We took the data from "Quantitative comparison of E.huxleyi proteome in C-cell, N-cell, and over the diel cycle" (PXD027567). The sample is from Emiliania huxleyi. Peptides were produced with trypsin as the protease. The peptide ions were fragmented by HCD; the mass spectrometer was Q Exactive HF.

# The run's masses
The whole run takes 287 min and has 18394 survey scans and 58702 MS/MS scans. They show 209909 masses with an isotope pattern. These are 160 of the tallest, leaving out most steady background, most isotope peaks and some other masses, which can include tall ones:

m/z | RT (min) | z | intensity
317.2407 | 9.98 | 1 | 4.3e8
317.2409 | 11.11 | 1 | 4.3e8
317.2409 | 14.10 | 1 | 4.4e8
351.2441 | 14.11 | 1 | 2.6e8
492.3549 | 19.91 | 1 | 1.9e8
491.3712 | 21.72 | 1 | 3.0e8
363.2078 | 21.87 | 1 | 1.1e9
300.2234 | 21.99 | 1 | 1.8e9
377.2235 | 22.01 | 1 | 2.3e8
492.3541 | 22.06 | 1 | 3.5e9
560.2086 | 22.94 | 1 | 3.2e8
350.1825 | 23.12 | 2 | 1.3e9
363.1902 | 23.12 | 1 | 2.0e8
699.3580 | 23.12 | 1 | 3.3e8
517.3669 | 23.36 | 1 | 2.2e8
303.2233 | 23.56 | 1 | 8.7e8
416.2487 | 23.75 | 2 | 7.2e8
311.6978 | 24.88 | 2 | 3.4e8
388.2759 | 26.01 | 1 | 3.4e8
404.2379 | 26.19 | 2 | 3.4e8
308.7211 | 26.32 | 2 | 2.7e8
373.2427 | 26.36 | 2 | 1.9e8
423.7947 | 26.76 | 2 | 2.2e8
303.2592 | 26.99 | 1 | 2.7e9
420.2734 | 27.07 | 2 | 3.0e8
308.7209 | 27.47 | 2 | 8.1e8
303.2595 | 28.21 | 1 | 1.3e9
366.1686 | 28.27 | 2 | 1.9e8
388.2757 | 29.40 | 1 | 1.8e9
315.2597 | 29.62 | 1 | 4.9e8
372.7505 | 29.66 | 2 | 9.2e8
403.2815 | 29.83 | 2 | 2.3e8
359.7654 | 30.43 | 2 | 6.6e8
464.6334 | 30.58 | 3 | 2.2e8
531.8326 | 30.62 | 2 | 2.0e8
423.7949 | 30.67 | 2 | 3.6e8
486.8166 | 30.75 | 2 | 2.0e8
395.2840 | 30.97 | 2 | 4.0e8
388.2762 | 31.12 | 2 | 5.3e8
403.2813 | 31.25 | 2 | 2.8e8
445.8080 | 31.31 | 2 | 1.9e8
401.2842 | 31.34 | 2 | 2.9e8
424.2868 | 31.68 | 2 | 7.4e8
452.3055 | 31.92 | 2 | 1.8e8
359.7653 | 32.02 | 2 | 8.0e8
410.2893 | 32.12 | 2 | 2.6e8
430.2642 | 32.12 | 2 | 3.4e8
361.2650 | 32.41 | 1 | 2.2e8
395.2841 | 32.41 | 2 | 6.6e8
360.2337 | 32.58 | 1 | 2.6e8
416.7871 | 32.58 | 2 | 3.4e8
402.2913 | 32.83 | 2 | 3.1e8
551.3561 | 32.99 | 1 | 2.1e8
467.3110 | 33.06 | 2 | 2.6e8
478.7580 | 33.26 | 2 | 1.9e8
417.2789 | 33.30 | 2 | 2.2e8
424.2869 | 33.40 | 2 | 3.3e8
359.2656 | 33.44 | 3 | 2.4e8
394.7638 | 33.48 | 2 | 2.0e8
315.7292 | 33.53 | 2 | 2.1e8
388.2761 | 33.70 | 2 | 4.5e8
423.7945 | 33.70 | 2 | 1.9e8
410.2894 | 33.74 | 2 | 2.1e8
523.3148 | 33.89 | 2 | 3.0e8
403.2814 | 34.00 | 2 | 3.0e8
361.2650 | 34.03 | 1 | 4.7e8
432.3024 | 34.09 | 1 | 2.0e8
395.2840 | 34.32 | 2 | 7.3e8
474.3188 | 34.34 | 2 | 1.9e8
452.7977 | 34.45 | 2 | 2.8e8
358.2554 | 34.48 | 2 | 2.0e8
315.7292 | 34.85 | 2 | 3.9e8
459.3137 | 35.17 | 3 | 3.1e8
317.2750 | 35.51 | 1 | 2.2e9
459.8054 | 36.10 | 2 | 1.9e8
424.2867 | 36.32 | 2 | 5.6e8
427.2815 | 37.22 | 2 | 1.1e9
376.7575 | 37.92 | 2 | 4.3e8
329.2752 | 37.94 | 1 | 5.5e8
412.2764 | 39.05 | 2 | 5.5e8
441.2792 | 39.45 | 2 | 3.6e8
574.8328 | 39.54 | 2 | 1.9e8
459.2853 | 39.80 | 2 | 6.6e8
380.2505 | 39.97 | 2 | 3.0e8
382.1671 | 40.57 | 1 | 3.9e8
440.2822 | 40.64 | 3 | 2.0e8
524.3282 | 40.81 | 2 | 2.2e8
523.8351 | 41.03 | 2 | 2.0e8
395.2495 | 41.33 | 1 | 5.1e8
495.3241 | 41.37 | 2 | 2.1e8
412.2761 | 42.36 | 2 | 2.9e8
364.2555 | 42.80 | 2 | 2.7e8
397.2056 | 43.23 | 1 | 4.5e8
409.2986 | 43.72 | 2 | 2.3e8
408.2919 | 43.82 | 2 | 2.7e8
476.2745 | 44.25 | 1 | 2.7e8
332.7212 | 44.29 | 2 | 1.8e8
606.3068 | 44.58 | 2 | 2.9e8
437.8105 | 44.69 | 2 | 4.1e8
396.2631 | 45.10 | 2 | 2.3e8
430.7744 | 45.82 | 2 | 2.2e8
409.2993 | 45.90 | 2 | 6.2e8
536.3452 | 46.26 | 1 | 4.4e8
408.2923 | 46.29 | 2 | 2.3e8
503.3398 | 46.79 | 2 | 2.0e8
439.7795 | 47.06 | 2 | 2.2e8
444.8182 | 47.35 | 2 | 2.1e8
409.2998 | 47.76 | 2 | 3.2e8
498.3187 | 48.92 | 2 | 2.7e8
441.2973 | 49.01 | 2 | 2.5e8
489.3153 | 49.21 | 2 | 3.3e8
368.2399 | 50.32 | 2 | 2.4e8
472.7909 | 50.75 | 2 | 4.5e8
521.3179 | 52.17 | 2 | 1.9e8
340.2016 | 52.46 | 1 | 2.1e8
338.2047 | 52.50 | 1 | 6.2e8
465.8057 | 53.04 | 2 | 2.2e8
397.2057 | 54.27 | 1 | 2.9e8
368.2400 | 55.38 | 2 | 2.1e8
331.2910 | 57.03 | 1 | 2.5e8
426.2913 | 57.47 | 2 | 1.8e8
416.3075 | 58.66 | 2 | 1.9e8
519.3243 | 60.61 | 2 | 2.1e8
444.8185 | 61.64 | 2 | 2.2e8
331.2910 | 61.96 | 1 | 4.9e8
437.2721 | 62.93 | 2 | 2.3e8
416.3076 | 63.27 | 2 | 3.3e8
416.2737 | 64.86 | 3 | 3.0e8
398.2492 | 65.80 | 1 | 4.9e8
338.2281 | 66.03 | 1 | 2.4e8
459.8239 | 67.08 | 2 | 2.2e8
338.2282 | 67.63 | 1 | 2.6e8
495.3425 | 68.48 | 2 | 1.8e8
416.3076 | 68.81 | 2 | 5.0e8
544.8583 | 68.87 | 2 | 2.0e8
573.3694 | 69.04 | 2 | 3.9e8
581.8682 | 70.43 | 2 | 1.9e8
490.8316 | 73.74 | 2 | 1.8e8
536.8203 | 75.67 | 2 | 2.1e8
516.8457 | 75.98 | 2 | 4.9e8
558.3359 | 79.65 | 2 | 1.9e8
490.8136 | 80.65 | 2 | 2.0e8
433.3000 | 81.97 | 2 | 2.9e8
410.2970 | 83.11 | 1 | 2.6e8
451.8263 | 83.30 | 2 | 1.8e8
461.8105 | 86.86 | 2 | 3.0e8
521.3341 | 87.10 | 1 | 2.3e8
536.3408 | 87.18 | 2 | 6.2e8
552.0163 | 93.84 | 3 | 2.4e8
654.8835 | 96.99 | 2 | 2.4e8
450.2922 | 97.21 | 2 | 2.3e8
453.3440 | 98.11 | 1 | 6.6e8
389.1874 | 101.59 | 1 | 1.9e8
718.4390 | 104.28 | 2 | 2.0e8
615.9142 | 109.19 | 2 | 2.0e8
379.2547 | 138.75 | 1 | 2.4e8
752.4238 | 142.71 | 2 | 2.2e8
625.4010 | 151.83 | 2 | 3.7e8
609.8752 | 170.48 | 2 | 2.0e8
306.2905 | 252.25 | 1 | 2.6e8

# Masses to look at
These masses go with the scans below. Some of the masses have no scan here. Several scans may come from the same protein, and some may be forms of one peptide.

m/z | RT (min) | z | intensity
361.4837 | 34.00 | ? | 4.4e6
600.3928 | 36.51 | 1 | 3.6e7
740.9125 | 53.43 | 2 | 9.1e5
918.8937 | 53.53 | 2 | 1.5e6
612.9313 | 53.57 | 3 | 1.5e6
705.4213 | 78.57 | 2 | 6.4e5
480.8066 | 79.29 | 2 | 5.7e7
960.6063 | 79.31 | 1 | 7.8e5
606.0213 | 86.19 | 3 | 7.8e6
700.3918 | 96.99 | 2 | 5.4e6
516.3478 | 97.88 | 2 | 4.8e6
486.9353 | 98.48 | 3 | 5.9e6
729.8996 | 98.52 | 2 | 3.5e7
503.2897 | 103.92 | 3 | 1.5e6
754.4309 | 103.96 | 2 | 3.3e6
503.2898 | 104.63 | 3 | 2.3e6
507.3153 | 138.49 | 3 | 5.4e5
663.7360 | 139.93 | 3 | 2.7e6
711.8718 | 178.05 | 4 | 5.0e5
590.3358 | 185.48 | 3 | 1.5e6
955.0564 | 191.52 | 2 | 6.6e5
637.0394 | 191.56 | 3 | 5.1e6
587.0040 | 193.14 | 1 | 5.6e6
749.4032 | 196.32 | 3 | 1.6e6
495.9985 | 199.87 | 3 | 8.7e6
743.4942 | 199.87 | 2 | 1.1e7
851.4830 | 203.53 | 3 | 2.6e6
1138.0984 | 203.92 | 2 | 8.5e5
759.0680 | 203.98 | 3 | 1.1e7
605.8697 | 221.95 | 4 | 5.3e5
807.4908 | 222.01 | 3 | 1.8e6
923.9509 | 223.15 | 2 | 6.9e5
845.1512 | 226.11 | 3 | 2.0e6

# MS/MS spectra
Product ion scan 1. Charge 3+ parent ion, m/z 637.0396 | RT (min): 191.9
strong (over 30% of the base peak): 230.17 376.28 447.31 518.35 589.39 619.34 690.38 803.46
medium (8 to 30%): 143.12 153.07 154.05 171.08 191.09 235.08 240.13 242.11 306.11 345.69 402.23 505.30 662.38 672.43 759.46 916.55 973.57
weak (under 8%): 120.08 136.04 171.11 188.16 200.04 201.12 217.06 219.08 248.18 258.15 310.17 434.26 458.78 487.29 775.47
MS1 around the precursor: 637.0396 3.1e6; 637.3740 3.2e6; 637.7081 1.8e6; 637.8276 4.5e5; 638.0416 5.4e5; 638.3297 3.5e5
Possible peptides:
* [TMT6plex]-FGANAILGISM[Oxidation]AAAK[TMT6plex] 0.99
Protein: phosphopyruvate hydratase (ENO1, R1ELY8)
Ions assigned: y1 (376.28), y2 (447.31), y3 (518.35), y4 (589.39), b2 (434.26), b3 (505.30), b4 (619.34), b5 (690.38), b6 (803.46), b7 (916.55), b8 (973.57), y5-CH4SO (672.43), y6-CH4SO (759.46), b3-H2O (487.29), a5 (662.38), a6 (775.47), internal-LG-CO (143.12), internal-LG (171.11), internal-M[Oxidation]A-CO (191.09), internal-IS (201.12), internal-SM[Oxidation]-H2O (217.06), internal-M[Oxidation]A (219.08), internal-SM[Oxidation] (235.08), internal-GIS-H2O (240.13), internal-GIS (258.15), internal-SM[Oxidation]A (306.11), imm(F) (120.08), whole tag (230.17)

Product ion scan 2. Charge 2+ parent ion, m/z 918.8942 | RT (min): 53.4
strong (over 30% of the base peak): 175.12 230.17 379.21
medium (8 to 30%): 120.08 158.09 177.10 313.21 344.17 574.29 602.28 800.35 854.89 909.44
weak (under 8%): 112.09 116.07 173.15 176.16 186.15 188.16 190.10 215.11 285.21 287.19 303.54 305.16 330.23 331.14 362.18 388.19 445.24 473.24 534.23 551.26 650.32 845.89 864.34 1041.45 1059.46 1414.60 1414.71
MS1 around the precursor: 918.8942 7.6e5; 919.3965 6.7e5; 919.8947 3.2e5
Possible peptides:
* [TMT6plex]-M[Oxidation]C[Carbamidomethyl]EM[Oxidation]DTGTVGDGFR 0.90
Protein: phosphopyruvate hydratase (ENO1, R1ELY8)
Ions assigned: y1 (175.12), y3 (379.21), y5 (551.26), y6 (650.32), y9 (909.44), y1-NH3 (158.09), y2-NH3 (305.16), y3-NH3 (362.18), y5-NH3 (534.23), b2-CH4SO (473.24), b3-CH4SO (602.28), b5-CH4SO (864.34), imm(R-NH3) (112.09), imm(F) (120.08), whole tag (230.17)

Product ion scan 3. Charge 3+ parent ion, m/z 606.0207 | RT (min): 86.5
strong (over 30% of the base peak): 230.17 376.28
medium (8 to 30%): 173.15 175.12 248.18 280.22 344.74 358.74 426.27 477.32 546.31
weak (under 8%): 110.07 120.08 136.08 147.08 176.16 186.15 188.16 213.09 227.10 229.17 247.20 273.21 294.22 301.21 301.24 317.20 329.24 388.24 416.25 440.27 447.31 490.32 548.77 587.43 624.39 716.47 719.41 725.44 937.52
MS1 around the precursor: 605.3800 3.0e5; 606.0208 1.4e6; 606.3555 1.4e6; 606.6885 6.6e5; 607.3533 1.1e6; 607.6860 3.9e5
Possible peptides:
* [TMT6plex]-K[TMT6plex]EYPDTFTK[TMT6plex] 0.99
Protein: phosphopyruvate hydratase (ENO1, R1ELY8)
Ions assigned: y1 (376.28), y2 (477.32), y3 (624.39), y4 (725.44), y6 (937.52), b1 (587.43), b1 2+ (294.22), b2 (716.47), b2 2+ (358.74), b3 2+ (440.27), b5 2+ (546.31), imm(F) (120.08), imm(Y) (136.08), whole tag (230.17)

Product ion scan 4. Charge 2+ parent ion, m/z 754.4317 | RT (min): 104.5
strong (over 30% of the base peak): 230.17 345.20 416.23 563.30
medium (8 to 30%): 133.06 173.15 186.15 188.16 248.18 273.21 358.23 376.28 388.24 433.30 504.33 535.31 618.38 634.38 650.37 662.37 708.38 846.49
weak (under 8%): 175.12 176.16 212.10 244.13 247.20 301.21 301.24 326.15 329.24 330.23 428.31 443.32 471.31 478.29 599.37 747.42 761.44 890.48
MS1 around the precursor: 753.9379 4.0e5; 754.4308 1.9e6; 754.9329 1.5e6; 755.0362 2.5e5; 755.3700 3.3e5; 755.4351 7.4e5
Possible peptides:
* [TMT6plex]-DAFVVENAGK[TMT6plex] 0.99
Protein: Uncharacterized protein (EMIHUDRAFT_98480, R1FPX8)
Ions assigned: y1 (376.28), y2 (433.30), y3 (504.33), y4 (618.38), y5 (747.42), y6 (846.49), b1 (345.20), b2 (416.23), b3 (563.30), b4 (662.37), b5 (761.44), b6 (890.48), a2 (388.24), a3 (535.31), a4 (634.38), whole tag (230.17)

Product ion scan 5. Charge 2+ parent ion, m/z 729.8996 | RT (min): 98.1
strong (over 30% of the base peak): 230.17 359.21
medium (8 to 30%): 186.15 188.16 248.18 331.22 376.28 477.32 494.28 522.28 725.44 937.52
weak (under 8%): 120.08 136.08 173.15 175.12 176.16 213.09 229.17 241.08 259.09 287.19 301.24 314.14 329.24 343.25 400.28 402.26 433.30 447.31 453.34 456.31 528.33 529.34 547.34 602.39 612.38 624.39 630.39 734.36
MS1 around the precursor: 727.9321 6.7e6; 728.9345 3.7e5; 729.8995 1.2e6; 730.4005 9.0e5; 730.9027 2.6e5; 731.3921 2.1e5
Against scan 3, the neutral mass is about 357.26 Da lighter. Recurring here: scan 3's y1, y2, y3, y4 and y6. Shifted by that mass: that scan's b2 to 359.21 (b1 here).
Possible peptides:
* [TMT6plex]-EYPDTFTK[TMT6plex] 0.99
Protein: phosphopyruvate hydratase (ENO1, R1ELY8)
Ions assigned: y1 (376.28), y2 (477.32), y3 (624.39), y4 (725.44), y6 (937.52), b1 (359.21), b2 (522.28), b4 (734.36), a1 (331.22), a2 (494.28), internal-PD (213.09), internal-PDT (314.14), imm(F) (120.08), imm(Y) (136.08), whole tag (230.17)

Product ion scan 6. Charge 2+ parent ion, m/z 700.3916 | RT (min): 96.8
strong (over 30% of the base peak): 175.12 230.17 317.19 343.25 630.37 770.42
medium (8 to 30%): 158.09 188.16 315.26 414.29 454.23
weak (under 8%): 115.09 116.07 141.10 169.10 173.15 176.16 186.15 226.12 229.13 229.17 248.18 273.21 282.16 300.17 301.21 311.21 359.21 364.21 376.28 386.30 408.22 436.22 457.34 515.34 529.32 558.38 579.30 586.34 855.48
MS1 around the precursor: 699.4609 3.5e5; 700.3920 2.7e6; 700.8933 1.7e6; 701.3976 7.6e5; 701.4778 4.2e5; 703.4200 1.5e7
Possible peptides:
* [TMT6plex]-LATDPAGLDAAR 0.99
Protein: Uncharacterized protein (EMIHUDRAFT_98480, R1FPX8)
Ions assigned: y1 (175.12), y3 (317.19), y8 (770.42), b1 (343.25), b2 (414.29), b3 (515.34), b4 (630.37), b7 (855.48), y1-NH3 (158.09), y2-NH3 (229.13), y3-NH3 (300.17), a1 (315.26), a2 (386.30), internal-PA-CO (141.10), internal-PA (169.10), internal-PAG (226.12), internal-PAGLD (454.23), whole tag (230.17)

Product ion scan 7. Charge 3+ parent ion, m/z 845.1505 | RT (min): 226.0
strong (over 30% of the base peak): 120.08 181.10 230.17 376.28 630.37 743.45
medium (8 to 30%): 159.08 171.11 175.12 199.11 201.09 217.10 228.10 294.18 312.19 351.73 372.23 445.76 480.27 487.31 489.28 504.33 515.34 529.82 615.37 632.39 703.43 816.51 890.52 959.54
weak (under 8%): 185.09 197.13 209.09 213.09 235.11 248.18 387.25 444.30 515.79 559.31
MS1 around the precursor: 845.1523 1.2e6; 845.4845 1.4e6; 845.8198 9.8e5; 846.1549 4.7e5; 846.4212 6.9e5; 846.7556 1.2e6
Possible peptides:
* [TMT6plex]-TLADIFSASAAEPTLLAQQK[TMT6plex] 0.99
Protein: Uncharacterized protein (EMIHUDRAFT_98480, R1FPX8)
Ions assigned: y1 (376.28), y2 (504.33), y3 (632.39), y4 (703.43), y5 (816.51), b2 (444.30), b3 (515.34), b4 (630.37), b5 (743.45), b6 (890.52), y2-NH3 (487.31), y3-NH3 (615.37), b7-H2O (959.54), internal-SA (159.08), internal-PT-CO (171.11), internal-PT-H2O (181.10), internal-PT (199.11), internal-AE (201.09), internal-FS-H2O (217.10), internal-FS (235.11), internal-PTL-H2O (294.18), internal-PTL (312.19), imm(F) (120.08), whole tag (230.17)

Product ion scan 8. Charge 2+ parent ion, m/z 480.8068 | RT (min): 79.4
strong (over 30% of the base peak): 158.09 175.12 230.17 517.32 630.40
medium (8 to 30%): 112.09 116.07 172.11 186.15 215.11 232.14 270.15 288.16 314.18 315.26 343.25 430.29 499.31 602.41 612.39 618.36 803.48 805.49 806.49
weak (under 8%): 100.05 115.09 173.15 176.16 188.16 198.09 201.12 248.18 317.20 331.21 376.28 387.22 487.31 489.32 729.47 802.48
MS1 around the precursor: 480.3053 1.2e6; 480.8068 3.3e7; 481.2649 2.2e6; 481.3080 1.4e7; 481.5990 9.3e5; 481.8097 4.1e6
Possible peptides:
* [TMT6plex]-ISSIVGR 0.99
Protein: phosphopyruvate hydratase (ENO1, R1ELY8)
Ions assigned: y1 (175.12), y2 (232.14), y3 (331.21), y6 (618.36), b1 (343.25), b2 (430.29), b3 (517.32), b4 (630.40), b5 (729.47), y1-NH3 (158.09), y2-NH3 (215.11), y3-NH3 (314.18), b3-H2O (499.31), b4-H2O (612.39), a1 (315.26), a3 (489.32), a4 (602.41), internal-SI (201.12), internal-SSI-H2O (270.15), internal-SSI (288.16), internal-SSIV (387.22), imm(R-NH3) (112.09), whole tag (230.17)

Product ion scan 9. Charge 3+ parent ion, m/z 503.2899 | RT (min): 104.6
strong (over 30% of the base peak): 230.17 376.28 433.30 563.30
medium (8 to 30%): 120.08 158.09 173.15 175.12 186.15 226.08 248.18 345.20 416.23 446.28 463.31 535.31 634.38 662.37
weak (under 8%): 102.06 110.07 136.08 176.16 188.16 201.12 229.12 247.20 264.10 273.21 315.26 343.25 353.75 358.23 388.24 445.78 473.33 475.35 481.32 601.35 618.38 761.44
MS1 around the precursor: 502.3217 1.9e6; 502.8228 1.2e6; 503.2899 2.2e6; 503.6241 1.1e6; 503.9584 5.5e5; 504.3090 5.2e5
The same neutral mass as scan 4, in a different charge state and at about the same time. The peaks in common include scan 4's b1, b2, b3, b4, b5, y1, y2 and y4.
Possible peptides:
* [TMT6plex]-DAFVVENAGK[TMT6plex] 0.99
Protein: Uncharacterized protein (EMIHUDRAFT_98480, R1FPX8)
Ions assigned: y1 (376.28), y2 (433.30), y4 (618.38), b1 (345.20), b2 (416.23), b3 (563.30), b4 (662.37), b5 (761.44), y4-NH3 (601.35), a2 (388.24), a3 (535.31), a4 (634.38), internal-VE-CO (201.12), internal-VE (229.12), imm(E) (102.06), imm(F) (120.08), whole tag (230.17)

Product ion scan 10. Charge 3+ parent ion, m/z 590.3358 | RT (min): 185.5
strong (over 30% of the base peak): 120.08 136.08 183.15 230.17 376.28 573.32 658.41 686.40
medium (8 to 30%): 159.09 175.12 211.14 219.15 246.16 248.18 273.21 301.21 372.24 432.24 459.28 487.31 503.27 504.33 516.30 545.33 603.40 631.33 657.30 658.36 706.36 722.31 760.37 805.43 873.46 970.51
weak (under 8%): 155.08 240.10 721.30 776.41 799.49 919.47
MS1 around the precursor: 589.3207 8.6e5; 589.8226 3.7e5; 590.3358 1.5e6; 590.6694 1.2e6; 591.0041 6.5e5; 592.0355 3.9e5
Possible peptides:
* [TMT6plex]-AASGGLLPIEQAWAR 0.99
Protein: Uncharacterized protein (EMIHUDRAFT_98480, R1FPX8)
Ions assigned: y1 (175.12), y2 (246.16), y3 (432.24), y4 (503.27), y5 (631.33), y6 (760.37), y7 (873.46), y8 (970.51), b1 (301.21), b2 (372.24), b3 (459.28), b4 (516.30), b5 (573.32), b6 (686.40), b7 (799.49), a1 (273.21), a5 (545.33), a6 (658.41), internal-LP-CO (183.15), internal-LP (211.14), imm(W) (159.09), whole tag (230.17)

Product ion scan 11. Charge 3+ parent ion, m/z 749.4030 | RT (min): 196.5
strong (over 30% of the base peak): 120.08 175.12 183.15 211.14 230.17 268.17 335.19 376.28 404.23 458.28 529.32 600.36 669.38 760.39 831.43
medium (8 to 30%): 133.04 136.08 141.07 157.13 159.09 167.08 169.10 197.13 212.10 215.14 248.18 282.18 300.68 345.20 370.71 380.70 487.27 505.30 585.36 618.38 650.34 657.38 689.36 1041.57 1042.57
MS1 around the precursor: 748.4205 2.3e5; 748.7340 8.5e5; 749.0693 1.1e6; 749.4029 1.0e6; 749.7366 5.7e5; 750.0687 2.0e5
Possible peptides:
* [TMT6plex]-DLAAC[Carbamidomethyl]ALTASPLAAAVDTQR selected as M+2 0.99
Protein: Uncharacterized protein (EMIHUDRAFT_98480, R1FPX8)
Ions assigned: y1 (175.12), y3 (404.23), y6 (689.36), y7 2+ (380.70), y10 (1041.57), b1 (345.20), b2 (458.28), b3 (529.32), b4 (600.36), b5 (760.39), b6 (831.43), internal-PLA (282.18), imm(C(cam)) (133.04), whole tag (230.17), y10 13C (1042.57)

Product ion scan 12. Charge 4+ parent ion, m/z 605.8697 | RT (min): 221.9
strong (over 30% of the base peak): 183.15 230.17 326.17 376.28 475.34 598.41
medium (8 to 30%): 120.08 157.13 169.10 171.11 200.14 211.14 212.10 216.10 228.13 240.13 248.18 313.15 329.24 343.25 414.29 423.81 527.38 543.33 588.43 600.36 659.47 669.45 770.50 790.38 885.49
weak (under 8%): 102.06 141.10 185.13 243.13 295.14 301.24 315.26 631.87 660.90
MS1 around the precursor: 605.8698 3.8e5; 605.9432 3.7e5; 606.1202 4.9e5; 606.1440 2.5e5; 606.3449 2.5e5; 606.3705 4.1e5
Possible peptides:
* [TMT6plex]-LAIAATPTPNTPAALEALVK[TMT6plex] 0.99
Protein: Uncharacterized protein (EMIHUDRAFT_98480, R1FPX8)
Ions assigned: y1 (376.28), y2 (475.34), y3 (588.43), y4 (659.47), b1 (343.25), b2 (414.29), b3 (527.38), b4 (598.41), b5 (669.45), b6 (770.50), a1 (315.26), internal-PA-CO (141.10), internal-AI-CO (157.13), internal-PA (169.10), internal-AI (185.13), internal-PN (212.10), internal-NT (216.10), internal-PAA (240.13), internal-LE (243.13), internal-TPN-H2O (295.14), internal-TPN (313.15), imm(E) (102.06), whole tag (230.17)

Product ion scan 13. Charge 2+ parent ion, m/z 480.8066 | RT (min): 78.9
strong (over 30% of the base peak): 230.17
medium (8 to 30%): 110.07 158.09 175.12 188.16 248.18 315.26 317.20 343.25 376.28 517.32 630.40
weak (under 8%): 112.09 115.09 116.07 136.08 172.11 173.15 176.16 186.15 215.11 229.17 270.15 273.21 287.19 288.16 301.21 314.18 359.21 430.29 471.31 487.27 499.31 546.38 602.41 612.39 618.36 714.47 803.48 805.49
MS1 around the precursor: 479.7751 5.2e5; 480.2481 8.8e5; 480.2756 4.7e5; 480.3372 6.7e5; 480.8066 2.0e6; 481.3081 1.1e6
Same precursor as scan 8. The peaks in common include that scan's b1, b2, b3, b4, y1 and y6.
Possible peptides:
* [TMT6plex]-ISSIVGR 0.98
Protein: phosphopyruvate hydratase (ENO1, R1ELY8)
Ions assigned: y1 (175.12), y6 (618.36), b1 (343.25), b2 (430.29), b3 (517.32), b4 (630.40), y1-NH3 (158.09), y2-NH3 (215.11), y3-NH3 (314.18), b3-H2O (499.31), b4-H2O (612.39), a1 (315.26), a4 (602.41), internal-SSI-H2O (270.15), internal-SSI (288.16), imm(R-NH3) (112.09), whole tag (230.17)

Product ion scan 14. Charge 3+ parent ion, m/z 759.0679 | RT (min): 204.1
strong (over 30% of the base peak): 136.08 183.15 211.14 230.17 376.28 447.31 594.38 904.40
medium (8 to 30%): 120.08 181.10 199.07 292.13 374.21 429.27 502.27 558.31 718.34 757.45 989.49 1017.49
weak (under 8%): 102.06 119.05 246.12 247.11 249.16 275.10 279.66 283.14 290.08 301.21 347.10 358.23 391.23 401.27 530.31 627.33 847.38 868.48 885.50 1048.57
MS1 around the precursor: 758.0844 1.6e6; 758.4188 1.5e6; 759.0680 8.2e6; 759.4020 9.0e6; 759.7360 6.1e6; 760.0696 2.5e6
Possible peptides:
* [TMT6plex]-AGAEC[Carbamidomethyl]EGIPLYQYFAK[TMT6plex] 0.99
Protein: phosphopyruvate hydratase (ENO1, R1ELY8)
Ions assigned: y1 (376.28), y2 (447.31), y3 (594.38), y4 (757.45), y5 (885.50), y6 (1048.57), b1 (301.21), b2 (358.23), b3 (429.27), b4 (558.31), b5 (718.34), b6 (847.38), b7 (904.40), b8 (1017.49), y5-NH3 (868.48), a3 (401.27), a4 (530.31), a8 (989.49), internal-IP-CO (183.15), internal-IP (211.14), internal-EC[Carbamidomethyl] (290.08), internal-YQ (292.13), internal-C[Carbamidomethyl]EG (347.10), internal-PLY (374.21), internal-PLYQ (502.27), imm(E) (102.06), imm(F) (120.08), imm(Y) (136.08), whole tag (230.17)

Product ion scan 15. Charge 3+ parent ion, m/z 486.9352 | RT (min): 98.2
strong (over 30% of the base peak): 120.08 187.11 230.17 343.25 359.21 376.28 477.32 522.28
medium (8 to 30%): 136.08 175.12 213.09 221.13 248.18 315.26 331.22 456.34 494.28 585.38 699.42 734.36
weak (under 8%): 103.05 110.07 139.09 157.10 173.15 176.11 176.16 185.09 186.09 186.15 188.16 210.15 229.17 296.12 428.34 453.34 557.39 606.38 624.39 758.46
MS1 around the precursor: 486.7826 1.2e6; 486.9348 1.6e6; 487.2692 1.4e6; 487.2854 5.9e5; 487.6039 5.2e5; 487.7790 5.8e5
Same neutral mass as scan 5, in a different charge state and at about the same time. Shared peaks include scan 5's b1, b2, b4, y1, y2 and y3.
Possible peptides:
* [TMT6plex]-EYPDTFTK[TMT6plex] 0.99
Protein: phosphopyruvate hydratase (ENO1, R1ELY8)
Ions assigned: y1 (376.28), y2 (477.32), y3 (624.39), b1 (359.21), b2 (522.28), b4 (734.36), y3-H2O (606.38), a1 (331.22), a2 (494.28), internal-PD-CO (185.09), internal-PD (213.09), imm(F) (120.08), imm(Y) (136.08), whole tag (230.17)

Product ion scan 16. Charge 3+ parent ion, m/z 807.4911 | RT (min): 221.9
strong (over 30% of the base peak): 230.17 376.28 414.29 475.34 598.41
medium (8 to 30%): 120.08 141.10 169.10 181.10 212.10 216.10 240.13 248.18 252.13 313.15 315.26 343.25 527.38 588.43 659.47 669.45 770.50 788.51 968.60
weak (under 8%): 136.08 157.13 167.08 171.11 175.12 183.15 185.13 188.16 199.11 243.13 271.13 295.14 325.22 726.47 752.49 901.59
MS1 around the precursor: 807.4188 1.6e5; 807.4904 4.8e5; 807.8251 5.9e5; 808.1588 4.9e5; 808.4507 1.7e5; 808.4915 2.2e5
Same neutral mass as scan 12, at another charge and at about the same time. Recurring here: scan 12's b3, b4, b5, b6, y1, y2, y3 and y4.
Possible peptides:
* [TMT6plex]-LAIAATPTPNTPAALEALVK[TMT6plex] 0.99
Protein: Uncharacterized protein (EMIHUDRAFT_98480, R1FPX8)
Ions assigned: y1 (376.28), y2 (475.34), y3 (588.43), y4 (659.47), y5 (788.51), y6 (901.59), b1 (343.25), b2 (414.29), b3 (527.38), b4 (598.41), b5 (669.45), b6 (770.50), b8 (968.60), b6-H2O (752.49), a1 (315.26), internal-PA-CO (141.10), internal-AI-CO (157.13), internal-PA (169.10), internal-TP-CO (171.11), internal-TP-H2O (181.10), internal-AI (185.13), internal-TP (199.11), internal-PN (212.10), internal-NT (216.10), internal-PAA (240.13), internal-LE (243.13), internal-TPN-H2O (295.14), internal-TPN (313.15), whole tag (230.17)

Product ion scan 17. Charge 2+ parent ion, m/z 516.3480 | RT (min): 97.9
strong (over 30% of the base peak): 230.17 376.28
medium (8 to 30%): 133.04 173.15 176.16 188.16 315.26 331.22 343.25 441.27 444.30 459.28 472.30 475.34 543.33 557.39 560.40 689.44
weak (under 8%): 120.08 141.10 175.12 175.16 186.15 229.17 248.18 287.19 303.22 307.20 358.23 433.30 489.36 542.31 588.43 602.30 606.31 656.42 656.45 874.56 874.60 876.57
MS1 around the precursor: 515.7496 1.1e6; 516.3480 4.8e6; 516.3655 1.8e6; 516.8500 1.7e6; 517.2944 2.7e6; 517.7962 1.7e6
Possible peptides: no reliable match

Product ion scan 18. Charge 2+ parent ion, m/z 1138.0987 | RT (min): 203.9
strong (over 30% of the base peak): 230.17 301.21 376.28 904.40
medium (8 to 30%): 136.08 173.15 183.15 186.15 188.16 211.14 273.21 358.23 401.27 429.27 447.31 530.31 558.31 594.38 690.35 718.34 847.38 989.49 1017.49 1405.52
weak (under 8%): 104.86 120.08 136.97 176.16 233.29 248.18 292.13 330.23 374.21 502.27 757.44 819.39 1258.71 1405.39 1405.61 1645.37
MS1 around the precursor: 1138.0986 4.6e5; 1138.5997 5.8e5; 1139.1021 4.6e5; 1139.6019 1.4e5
The same neutral mass as scan 14, at another charge and at about the same time. Recurring here: scan 14's b5, b6, b7, b8, y1, y2, y3 and y4.
Possible peptides:
* [TMT6plex]-AGAEC[Carbamidomethyl]EGIPLYQYFAK[TMT6plex] 0.99
Protein: phosphopyruvate hydratase (ENO1, R1ELY8)
Ions assigned: y1 (376.28), y2 (447.31), y3 (594.38), y4 (757.44), y8 (1258.71), b1 (301.21), b2 (358.23), b3 (429.27), b4 (558.31), b5 (718.34), b6 (847.38), b7 (904.40), b8 (1017.49), a1 (273.21), a2 (330.23), a3 (401.27), a4 (530.31), a5 (690.35), a6 (819.39), a8 (989.49), internal-IP-CO (183.15), internal-IP (211.14), internal-YQ (292.13), internal-PLY (374.21), internal-PLYQ (502.27), imm(F) (120.08), imm(Y) (136.08), whole tag (230.17)

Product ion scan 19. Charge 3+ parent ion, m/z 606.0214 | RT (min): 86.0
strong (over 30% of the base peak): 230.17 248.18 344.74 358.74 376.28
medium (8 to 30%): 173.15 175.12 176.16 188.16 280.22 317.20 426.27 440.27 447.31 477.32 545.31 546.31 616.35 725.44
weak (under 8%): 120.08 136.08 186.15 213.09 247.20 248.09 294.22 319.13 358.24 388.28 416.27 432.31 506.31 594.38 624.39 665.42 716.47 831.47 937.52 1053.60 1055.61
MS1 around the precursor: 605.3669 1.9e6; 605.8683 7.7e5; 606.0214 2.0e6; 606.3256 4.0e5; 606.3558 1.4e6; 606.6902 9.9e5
Same precursor as scan 3. Recurring here: scan 3's b2 2+, b3 2+, b5 2+, y1, y2, y3, y4 and y6.
Possible peptides:
* [TMT6plex]-K[TMT6plex]EYPDTFTK[TMT6plex] 0.99
Protein: phosphopyruvate hydratase (ENO1, R1ELY8)
Ions assigned: y1 (376.28), y2 (477.32), y3 (624.39), y4 (725.44), y6 (937.52), b1 2+ (294.22), b2 (716.47), b2 2+ (358.74), b3 2+ (440.27), b5 2+ (546.31), imm(F) (120.08), imm(Y) (136.08), whole tag (230.17)
Looks chimeric with: [TMT6plex]-SVEAFAK[TMT6plex], 2+, precursor 605.37. Ions: b2 (416.27), y2 (447.31), b3 (545.31), y3 (594.38), b4 (616.35), y4 (665.42)

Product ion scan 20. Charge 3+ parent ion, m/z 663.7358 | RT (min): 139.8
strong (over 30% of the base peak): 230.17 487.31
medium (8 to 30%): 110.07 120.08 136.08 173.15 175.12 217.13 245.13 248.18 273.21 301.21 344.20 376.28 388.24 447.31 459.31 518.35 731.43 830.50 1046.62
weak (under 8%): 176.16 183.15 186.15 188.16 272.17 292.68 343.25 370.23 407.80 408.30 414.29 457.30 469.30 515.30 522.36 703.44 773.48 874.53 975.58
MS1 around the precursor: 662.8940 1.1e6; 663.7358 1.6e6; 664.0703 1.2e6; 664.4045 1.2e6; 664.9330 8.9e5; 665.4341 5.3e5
Possible peptides:
* [TMT6plex]-ASVPFVIATTSGK[TMT6plex]PR 0.99
Protein: Uncharacterized protein (EMIHUDRAFT_98480, R1FPX8)
Ions assigned: y1 (175.12), y2 (272.17), y5 (773.48), y6 (874.53), y7 (975.58), y8 (1046.62), b1 (301.21), b2 (388.24), b3 (487.31), b5 (731.43), b6 (830.50), y8-NH3 2+ (515.30), b2-H2O (370.23), b3-H2O (469.30), a1 (273.21), a3 (459.31), a5 (703.44), internal-PF-CO (217.13), internal-PF (245.13), internal-VPF (344.20), imm(F) (120.08), whole tag (230.17)

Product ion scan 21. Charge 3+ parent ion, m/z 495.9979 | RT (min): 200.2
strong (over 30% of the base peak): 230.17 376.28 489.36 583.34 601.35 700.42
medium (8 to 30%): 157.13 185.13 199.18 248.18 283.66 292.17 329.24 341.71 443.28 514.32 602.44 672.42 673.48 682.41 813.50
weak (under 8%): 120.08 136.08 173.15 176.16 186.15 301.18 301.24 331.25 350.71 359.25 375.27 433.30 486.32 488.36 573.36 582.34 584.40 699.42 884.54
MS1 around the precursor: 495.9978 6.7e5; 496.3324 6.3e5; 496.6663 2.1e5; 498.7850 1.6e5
Possible peptides:
* [TMT6plex]-VNASVLALIK[TMT6plex] 0.99
Protein: phosphopyruvate hydratase (ENO1, R1ELY8)
Ions assigned: y1 (376.28), y2 (489.36), y3 (602.44), y4 (673.48), b1 (329.24), b2 (443.28), b3 (514.32), b4 (601.35), b5 (700.42), b6 (813.50), b7 (884.54), y1-NH3 (359.25), b4-H2O (583.34), b5-H2O (682.41), a1 (301.24), a3 (486.32), a4 (573.36), a5 (672.42), internal-LA-CO (157.13), internal-LA (185.13), whole tag (230.17)

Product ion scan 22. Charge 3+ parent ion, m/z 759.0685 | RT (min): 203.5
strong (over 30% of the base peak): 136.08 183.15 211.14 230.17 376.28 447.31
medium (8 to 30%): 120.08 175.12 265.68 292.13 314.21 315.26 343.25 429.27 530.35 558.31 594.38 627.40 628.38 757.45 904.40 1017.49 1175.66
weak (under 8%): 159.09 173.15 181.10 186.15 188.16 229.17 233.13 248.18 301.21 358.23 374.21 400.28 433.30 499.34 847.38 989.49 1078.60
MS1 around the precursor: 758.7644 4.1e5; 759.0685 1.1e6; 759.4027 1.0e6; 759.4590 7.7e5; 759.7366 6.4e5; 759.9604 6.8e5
Same neutral mass as scan 18, at another charge and at about the same time. Shared peaks include scan 18's b4, b6, b7, b8, y1, y2, y3 and y4.
Possible peptides:
* [TMT6plex]-AGAEC[Carbamidomethyl]EGIPLYQYFAK[TMT6plex] 0.99
Protein: phosphopyruvate hydratase (ENO1, R1ELY8)
Ions assigned: y1 (376.28), y2 (447.31), y3 (594.38), y4 (757.45), b1 (301.21), b2 (358.23), b3 (429.27), b4 (558.31), b6 (847.38), b7 (904.40), b8 (1017.49), a8 (989.49), internal-PLY (374.21), imm(F) (120.08), imm(Y) (136.08), whole tag (230.17)

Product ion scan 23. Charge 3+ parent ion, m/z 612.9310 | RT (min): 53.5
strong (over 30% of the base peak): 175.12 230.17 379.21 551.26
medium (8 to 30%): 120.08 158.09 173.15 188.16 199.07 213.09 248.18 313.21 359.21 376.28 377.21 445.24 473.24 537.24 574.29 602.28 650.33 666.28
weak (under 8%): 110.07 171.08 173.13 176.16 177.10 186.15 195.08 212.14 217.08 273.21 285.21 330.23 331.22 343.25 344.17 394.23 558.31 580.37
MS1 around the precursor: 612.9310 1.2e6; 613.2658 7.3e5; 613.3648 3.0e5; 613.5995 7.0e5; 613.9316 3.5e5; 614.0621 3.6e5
Same neutral mass as scan 2, at another charge and at about the same time. Shared peaks include that scan's y1, y3, y5 and y6.
Possible peptides:
* [TMT6plex]-M[Oxidation]C[Carbamidomethyl]EM[Oxidation]DTGTVGDGFR 0.99
Protein: phosphopyruvate hydratase (ENO1, R1ELY8)
Ions assigned: y1 (175.12), y3 (379.21), y5 (551.26), y6 (650.33), b1 (377.21), b2 (537.24), b3 (666.28), y1-NH3 (158.09), b2-CH4SO (473.24), b3-CH4SO (602.28), imm(F) (120.08), whole tag (230.17)

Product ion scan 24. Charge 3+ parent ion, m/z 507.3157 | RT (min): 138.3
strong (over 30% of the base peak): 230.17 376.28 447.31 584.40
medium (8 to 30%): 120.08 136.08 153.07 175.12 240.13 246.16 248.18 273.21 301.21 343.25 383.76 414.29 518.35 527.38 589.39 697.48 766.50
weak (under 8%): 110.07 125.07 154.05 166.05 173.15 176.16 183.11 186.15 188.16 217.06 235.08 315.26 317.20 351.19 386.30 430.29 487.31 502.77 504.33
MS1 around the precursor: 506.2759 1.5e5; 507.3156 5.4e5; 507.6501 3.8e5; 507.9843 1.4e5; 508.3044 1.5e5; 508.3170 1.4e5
Against scan 1, the neutral mass is about 389.17 Da lighter. Shared peaks include scan 1's y1, y2, y3 and y4. Shifted by that mass: scan 1's b5 to 301.21 (b1 here), b6 to 414.29 (b2 here), b7 to 527.38 (b3 here), b8 to 584.40 (b4 here).
Possible peptides:
* [TMT6plex]-AILGISM[Oxidation]AAAK[TMT6plex] 0.99
Protein: phosphopyruvate hydratase (ENO1, R1ELY8)
Ions assigned: y1 (376.28), y2 (447.31), y3 (518.35), y4 (589.39), b1 (301.21), b2 (414.29), b3 (527.38), b4 (584.40), b5 (697.48), y2-NH3 (430.29), b6-H2O (766.50), a1 (273.21), a2 (386.30), internal-SM[Oxidation]-H2O (217.06), internal-SM[Oxidation] (235.08), whole tag (230.17)

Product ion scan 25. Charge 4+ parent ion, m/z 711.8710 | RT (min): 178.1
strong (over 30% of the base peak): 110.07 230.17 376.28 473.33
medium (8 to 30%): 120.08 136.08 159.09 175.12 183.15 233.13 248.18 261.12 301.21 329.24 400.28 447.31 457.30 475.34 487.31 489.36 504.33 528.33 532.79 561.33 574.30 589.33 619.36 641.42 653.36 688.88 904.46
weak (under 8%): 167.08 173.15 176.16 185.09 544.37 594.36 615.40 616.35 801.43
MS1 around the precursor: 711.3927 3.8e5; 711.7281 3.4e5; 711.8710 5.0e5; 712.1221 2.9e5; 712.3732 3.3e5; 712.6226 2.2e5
Possible peptides:
* [TMT6plex]-AVGHINNELQAIVGM[Oxidation]C[Carbamidomethyl]C[Carbamidomethyl]LDQK[TMT6plex] 0.99
Protein: phosphopyruvate hydratase (ENO1, R1ELY8)
Ions assigned: y1 (376.28), y2 (504.33), y3 (619.36), b1 (301.21), b2 (400.28), b3 (457.30), b4 (594.36), b8 2+ (532.79), b9 2+ (589.33), b10 2+ (653.36), b11 2+ (688.88), y2-NH3 (487.31), imm(H) (110.07), whole tag (230.17)

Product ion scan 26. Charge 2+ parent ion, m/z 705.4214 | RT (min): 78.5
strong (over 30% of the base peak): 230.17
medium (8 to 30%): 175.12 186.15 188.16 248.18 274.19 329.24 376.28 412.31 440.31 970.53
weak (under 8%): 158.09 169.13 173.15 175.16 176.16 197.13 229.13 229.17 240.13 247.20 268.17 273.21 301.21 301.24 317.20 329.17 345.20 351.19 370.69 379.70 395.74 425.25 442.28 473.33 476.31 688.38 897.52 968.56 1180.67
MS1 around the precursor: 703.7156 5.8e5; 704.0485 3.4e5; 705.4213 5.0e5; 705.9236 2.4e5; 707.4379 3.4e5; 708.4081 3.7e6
Possible peptides:
* [TMT6plex]-PLPSTTAAPVAR 0.90
Protein: adenosylhomocysteine nucleosidase (EHUX00137_LOCUS15423, A0A7S3S7P4)
Ions assigned: y1 (175.12), y4 (442.28), y10 (970.53), b2 (440.31), b7 (897.52), b8 (968.56), y1-NH3 (158.09), y2-NH3 (229.13), y4-NH3 (425.25), a2 (412.31), internal-AAP (240.13), internal-APV (268.17), whole tag (230.17)

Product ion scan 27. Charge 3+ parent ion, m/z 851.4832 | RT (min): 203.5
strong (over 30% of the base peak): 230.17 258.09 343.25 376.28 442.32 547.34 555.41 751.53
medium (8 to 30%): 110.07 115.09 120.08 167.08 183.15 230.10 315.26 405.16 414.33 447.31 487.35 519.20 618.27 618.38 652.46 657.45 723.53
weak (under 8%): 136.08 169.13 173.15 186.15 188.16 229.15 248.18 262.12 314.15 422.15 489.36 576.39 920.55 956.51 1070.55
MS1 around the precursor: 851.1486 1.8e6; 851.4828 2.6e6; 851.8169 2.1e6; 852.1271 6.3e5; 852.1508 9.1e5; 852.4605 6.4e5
Possible peptides:
* [TMT6plex]-LVLPVPC[Carbamidomethyl]FNVINGGSHAGNK[TMT6plex] selected as M+1 0.99
Protein: phosphopyruvate hydratase (ENO1, R1ELY8)
Ions assigned: y1 (376.28), y3 (547.34), y4 (618.38), y8 (956.51), y9 (1070.55), b1 (343.25), b2 (442.32), b3 (555.41), b4 (652.46), b5 (751.53), a1 (315.26), a2 (414.33), a5 (723.53), internal-PC[Carbamidomethyl]-CO (230.10), internal-PC[Carbamidomethyl] (258.09), internal-FN (262.12), internal-PC[Carbamidomethyl]F (405.16), internal-C[Carbamidomethyl]FN (422.15), internal-PC[Carbamidomethyl]FN (519.20), internal-PC[Carbamidomethyl]FNV (618.27), imm(H) (110.07), imm(F) (120.08), whole tag (230.17)

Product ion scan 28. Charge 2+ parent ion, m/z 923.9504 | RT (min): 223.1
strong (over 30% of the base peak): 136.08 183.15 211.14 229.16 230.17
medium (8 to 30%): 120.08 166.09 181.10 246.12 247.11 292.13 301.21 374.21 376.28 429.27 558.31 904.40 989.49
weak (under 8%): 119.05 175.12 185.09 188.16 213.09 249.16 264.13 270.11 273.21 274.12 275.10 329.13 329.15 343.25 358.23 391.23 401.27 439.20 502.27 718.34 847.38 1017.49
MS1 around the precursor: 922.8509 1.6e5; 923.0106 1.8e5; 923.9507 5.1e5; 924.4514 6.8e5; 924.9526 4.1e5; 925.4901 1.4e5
Relative to scan 14, the neutral mass is about 428.30 Da lighter. Shared peaks include scan 14's b1, b2, b3, b4, b5, b6, b7 and b8. Moved by the same mass: that scan's y3 to 166.09 (y1 here), y4 to 329.15 (y2 here).
Possible peptides:
* [TMT6plex]-AGAEC[Carbamidomethyl]EGIPLYQYF 0.99
Protein: phosphopyruvate hydratase (ENO1, R1ELY8)
Ions assigned: y1 (166.09), y2 (329.15), b1 (301.21), b2 (358.23), b3 (429.27), b4 (558.31), b5 (718.34), b6 (847.38), b7 (904.40), b8 (1017.49), y3-H2O (439.20), a1 (273.21), a3 (401.27), a8 (989.49), internal-PLY (374.21), internal-PLYQ (502.27), imm(F) (120.08), imm(Y) (136.08), whole tag (230.17)

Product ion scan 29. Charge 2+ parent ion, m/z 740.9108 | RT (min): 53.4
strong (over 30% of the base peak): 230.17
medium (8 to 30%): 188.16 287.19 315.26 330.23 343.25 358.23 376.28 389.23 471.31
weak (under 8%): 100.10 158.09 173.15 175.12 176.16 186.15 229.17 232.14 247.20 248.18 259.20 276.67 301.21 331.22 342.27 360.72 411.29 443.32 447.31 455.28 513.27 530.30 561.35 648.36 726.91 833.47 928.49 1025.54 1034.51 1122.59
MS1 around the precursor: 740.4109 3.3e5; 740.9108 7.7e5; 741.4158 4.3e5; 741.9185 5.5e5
Possible peptides:
* [TMT6plex]-GAPPPAGAALSEGR selected as M+1 0.80
Protein: adenosylhomocysteine nucleosidase (EHUX00137_LOCUS15423, A0A7S3S7P4), if the peptide is right
Ions assigned: y1 (175.12), y2 (232.14), y10 (928.49), y11 (1025.54), y11 2+ (513.27), y12 (1122.59), b1 (287.19), b2 (358.23), b3 (455.28), y1-NH3 (158.09), a1 (259.20), a2 (330.23), whole tag (230.17)

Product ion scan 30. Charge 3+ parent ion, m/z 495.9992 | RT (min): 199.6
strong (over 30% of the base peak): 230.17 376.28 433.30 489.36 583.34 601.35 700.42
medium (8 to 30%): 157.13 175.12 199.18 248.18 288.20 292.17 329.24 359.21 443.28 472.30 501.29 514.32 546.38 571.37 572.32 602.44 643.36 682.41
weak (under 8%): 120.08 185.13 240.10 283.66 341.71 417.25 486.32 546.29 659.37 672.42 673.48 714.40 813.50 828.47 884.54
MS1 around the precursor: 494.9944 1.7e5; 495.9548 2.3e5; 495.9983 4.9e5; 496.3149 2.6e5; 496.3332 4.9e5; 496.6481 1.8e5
The same precursor as scan 21. The peaks in common include that scan's b4, b5, b6, b7, y1, y2, y3 and y4.
Possible peptides:
* [TMT6plex]-VNASVLALIK[TMT6plex] 0.99
Protein: phosphopyruvate hydratase (ENO1, R1ELY8)
Ions assigned: y1 (376.28), y2 (489.36), y3 (602.44), y4 (673.48), b1 (329.24), b2 (443.28), b3 (514.32), b4 (601.35), b5 (700.42), b6 (813.50), b7 (884.54), b4-H2O (583.34), b5-H2O (682.41), a3 (486.32), a5 (672.42), internal-LA-CO (157.13), internal-LA (185.13), whole tag (230.17)

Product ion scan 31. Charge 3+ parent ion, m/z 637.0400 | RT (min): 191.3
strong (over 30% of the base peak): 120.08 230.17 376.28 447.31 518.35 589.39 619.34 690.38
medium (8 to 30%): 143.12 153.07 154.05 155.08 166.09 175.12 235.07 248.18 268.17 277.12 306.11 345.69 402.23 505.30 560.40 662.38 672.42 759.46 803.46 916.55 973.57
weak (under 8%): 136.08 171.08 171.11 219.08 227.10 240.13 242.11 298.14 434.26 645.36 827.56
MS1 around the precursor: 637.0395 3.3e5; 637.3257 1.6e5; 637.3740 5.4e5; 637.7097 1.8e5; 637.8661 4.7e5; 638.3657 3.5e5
The same precursor as scan 1. Recurring here: that scan's b5, b6, b7, b8, y1, y2, y3 and y4.
Possible peptides:
* [TMT6plex]-FGANAILGISM[Oxidation]AAAK[TMT6plex] 0.99
Protein: phosphopyruvate hydratase (ENO1, R1ELY8)
Ions assigned: y1 (376.28), y2 (447.31), y3 (518.35), y4 (589.39), b2 (434.26), b3 (505.30), b4 (619.34), b5 (690.38), b6 (803.46), b7 (916.55), b8 (973.57), y5-CH4SO (672.42), y6-CH4SO (759.46), a5 (662.38), internal-LG-CO (143.12), internal-LG (171.11), internal-M[Oxidation]A (219.08), internal-SM[Oxidation] (235.07), internal-SM[Oxidation]A (306.11), imm(F) (120.08), whole tag (230.17)

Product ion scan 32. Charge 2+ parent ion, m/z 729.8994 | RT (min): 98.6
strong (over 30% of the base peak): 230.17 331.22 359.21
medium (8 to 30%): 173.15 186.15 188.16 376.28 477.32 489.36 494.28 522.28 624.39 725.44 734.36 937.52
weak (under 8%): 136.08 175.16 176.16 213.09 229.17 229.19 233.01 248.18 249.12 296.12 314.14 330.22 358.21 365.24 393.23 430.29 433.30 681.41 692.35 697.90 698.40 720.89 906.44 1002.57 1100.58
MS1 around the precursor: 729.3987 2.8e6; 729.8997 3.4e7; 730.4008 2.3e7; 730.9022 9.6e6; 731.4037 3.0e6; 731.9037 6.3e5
Same precursor as scan 5. The peaks in common include that scan's b1, b2, b4, y1, y2, y3, y4 and y6.
Possible peptides:
* [TMT6plex]-EYPDTFTK[TMT6plex] 0.99
Protein: phosphopyruvate hydratase (ENO1, R1ELY8)
Ions assigned: y1 (376.28), y2 (477.32), y3 (624.39), y4 (725.44), y6 (937.52), y7 (1100.58), b1 (359.21), b2 (522.28), b4 (734.36), a1 (331.22), a2 (494.28), parent-H2O 2+ (720.89), internal-PD (213.09), internal-TF (249.12), internal-PDT-H2O (296.12), internal-PDT (314.14), imm(Y) (136.08), whole tag (230.17)

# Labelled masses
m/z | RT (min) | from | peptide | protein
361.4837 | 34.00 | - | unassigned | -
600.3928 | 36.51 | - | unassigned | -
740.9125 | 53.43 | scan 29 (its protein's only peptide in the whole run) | [TMT6plex]-GAPPPAGAALSEGR selected as M+1 (uncertain) | adenosylhomocysteine nucleosidase (A0A7S3S7P4), if the peptide is right (rests on one peptide)
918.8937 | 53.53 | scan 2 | [TMT6plex]-M[Oxidation]C[Carbamidomethyl]EM[Oxidation]DTGTVGDGFR | ENO1
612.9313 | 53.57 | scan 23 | [TMT6plex]-M[Oxidation]C[Carbamidomethyl]EM[Oxidation]DTGTVGDGFR | ENO1
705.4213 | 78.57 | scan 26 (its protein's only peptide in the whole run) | [TMT6plex]-PLPSTTAAPVAR | adenosylhomocysteine nucleosidase (A0A7S3S7P4) (rests on one peptide)
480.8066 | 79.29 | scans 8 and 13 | [TMT6plex]-ISSIVGR | ENO1
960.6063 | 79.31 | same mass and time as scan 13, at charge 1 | [TMT6plex]-ISSIVGR | ENO1
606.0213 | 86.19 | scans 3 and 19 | [TMT6plex]-K[TMT6plex]EYPDTFTK[TMT6plex] | ENO1
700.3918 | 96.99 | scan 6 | [TMT6plex]-LATDPAGLDAAR | Uncharacterized protein (R1FPX8)
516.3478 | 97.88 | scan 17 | unassigned | -
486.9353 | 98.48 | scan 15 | [TMT6plex]-EYPDTFTK[TMT6plex] | ENO1
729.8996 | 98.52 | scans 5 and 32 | [TMT6plex]-EYPDTFTK[TMT6plex] | ENO1
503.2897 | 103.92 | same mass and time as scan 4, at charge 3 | [TMT6plex]-DAFVVENAGK[TMT6plex] | Uncharacterized protein (R1FPX8)
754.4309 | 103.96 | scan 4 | [TMT6plex]-DAFVVENAGK[TMT6plex] | Uncharacterized protein (R1FPX8)
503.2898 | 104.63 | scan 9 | [TMT6plex]-DAFVVENAGK[TMT6plex] | Uncharacterized protein (R1FPX8)
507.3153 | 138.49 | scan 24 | [TMT6plex]-AILGISM[Oxidation]AAAK[TMT6plex] | ENO1
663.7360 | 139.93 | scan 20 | [TMT6plex]-ASVPFVIATTSGK[TMT6plex]PR | Uncharacterized protein (R1FPX8)
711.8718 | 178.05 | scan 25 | [TMT6plex]-AVGHINNELQAIVGM[Oxidation]C[Carbamidomethyl]C[Carbamidomethyl]LDQK[TMT6plex] | ENO1
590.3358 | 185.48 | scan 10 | [TMT6plex]-AASGGLLPIEQAWAR | Uncharacterized protein (R1FPX8)
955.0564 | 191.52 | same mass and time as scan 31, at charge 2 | [TMT6plex]-FGANAILGISM[Oxidation]AAAK[TMT6plex] | ENO1
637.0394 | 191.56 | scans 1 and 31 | [TMT6plex]-FGANAILGISM[Oxidation]AAAK[TMT6plex] | ENO1
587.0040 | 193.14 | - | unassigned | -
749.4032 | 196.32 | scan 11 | [TMT6plex]-DLAAC[Carbamidomethyl]ALTASPLAAAVDTQR selected as M+2 | Uncharacterized protein (R1FPX8)
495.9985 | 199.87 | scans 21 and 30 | [TMT6plex]-VNASVLALIK[TMT6plex] | ENO1
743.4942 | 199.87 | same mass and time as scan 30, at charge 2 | [TMT6plex]-VNASVLALIK[TMT6plex] | ENO1
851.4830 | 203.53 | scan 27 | [TMT6plex]-LVLPVPC[Carbamidomethyl]FNVINGGSHAGNK[TMT6plex] selected as M+1 | ENO1
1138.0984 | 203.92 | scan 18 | [TMT6plex]-AGAEC[Carbamidomethyl]EGIPLYQYFAK[TMT6plex] | ENO1
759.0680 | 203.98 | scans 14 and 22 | [TMT6plex]-AGAEC[Carbamidomethyl]EGIPLYQYFAK[TMT6plex] | ENO1
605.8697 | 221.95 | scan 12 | [TMT6plex]-LAIAATPTPNTPAALEALVK[TMT6plex] | Uncharacterized protein (R1FPX8)
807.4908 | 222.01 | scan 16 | [TMT6plex]-LAIAATPTPNTPAALEALVK[TMT6plex] | Uncharacterized protein (R1FPX8)
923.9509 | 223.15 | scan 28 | [TMT6plex]-AGAEC[Carbamidomethyl]EGIPLYQYF | ENO1
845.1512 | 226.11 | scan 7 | [TMT6plex]-TLADIFSASAAEPTLLAQQK[TMT6plex] | Uncharacterized protein (R1FPX8)

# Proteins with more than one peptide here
- Scans 1, 2, 3, 5, 8, 13, 14, 15, 18, 19, 21, 22, 23, 24, 25, 27, 28, 30, 31 and 32: 11 peptides of phosphopyruvate hydratase (ENO1, R1ELY8). These scans cover residues 2-27, 84-104, 110-123, 128-158 and 165-184 of its 478 residues.
- Scans 4, 6, 7, 9, 10, 11, 12, 16 and 20: 7 peptides of Uncharacterized protein (EMIHUDRAFT_98480, R1FPX8). These scans cover residues 42-63, 77-111, 118-137, 144-163 and 171-185 of its 412 residues.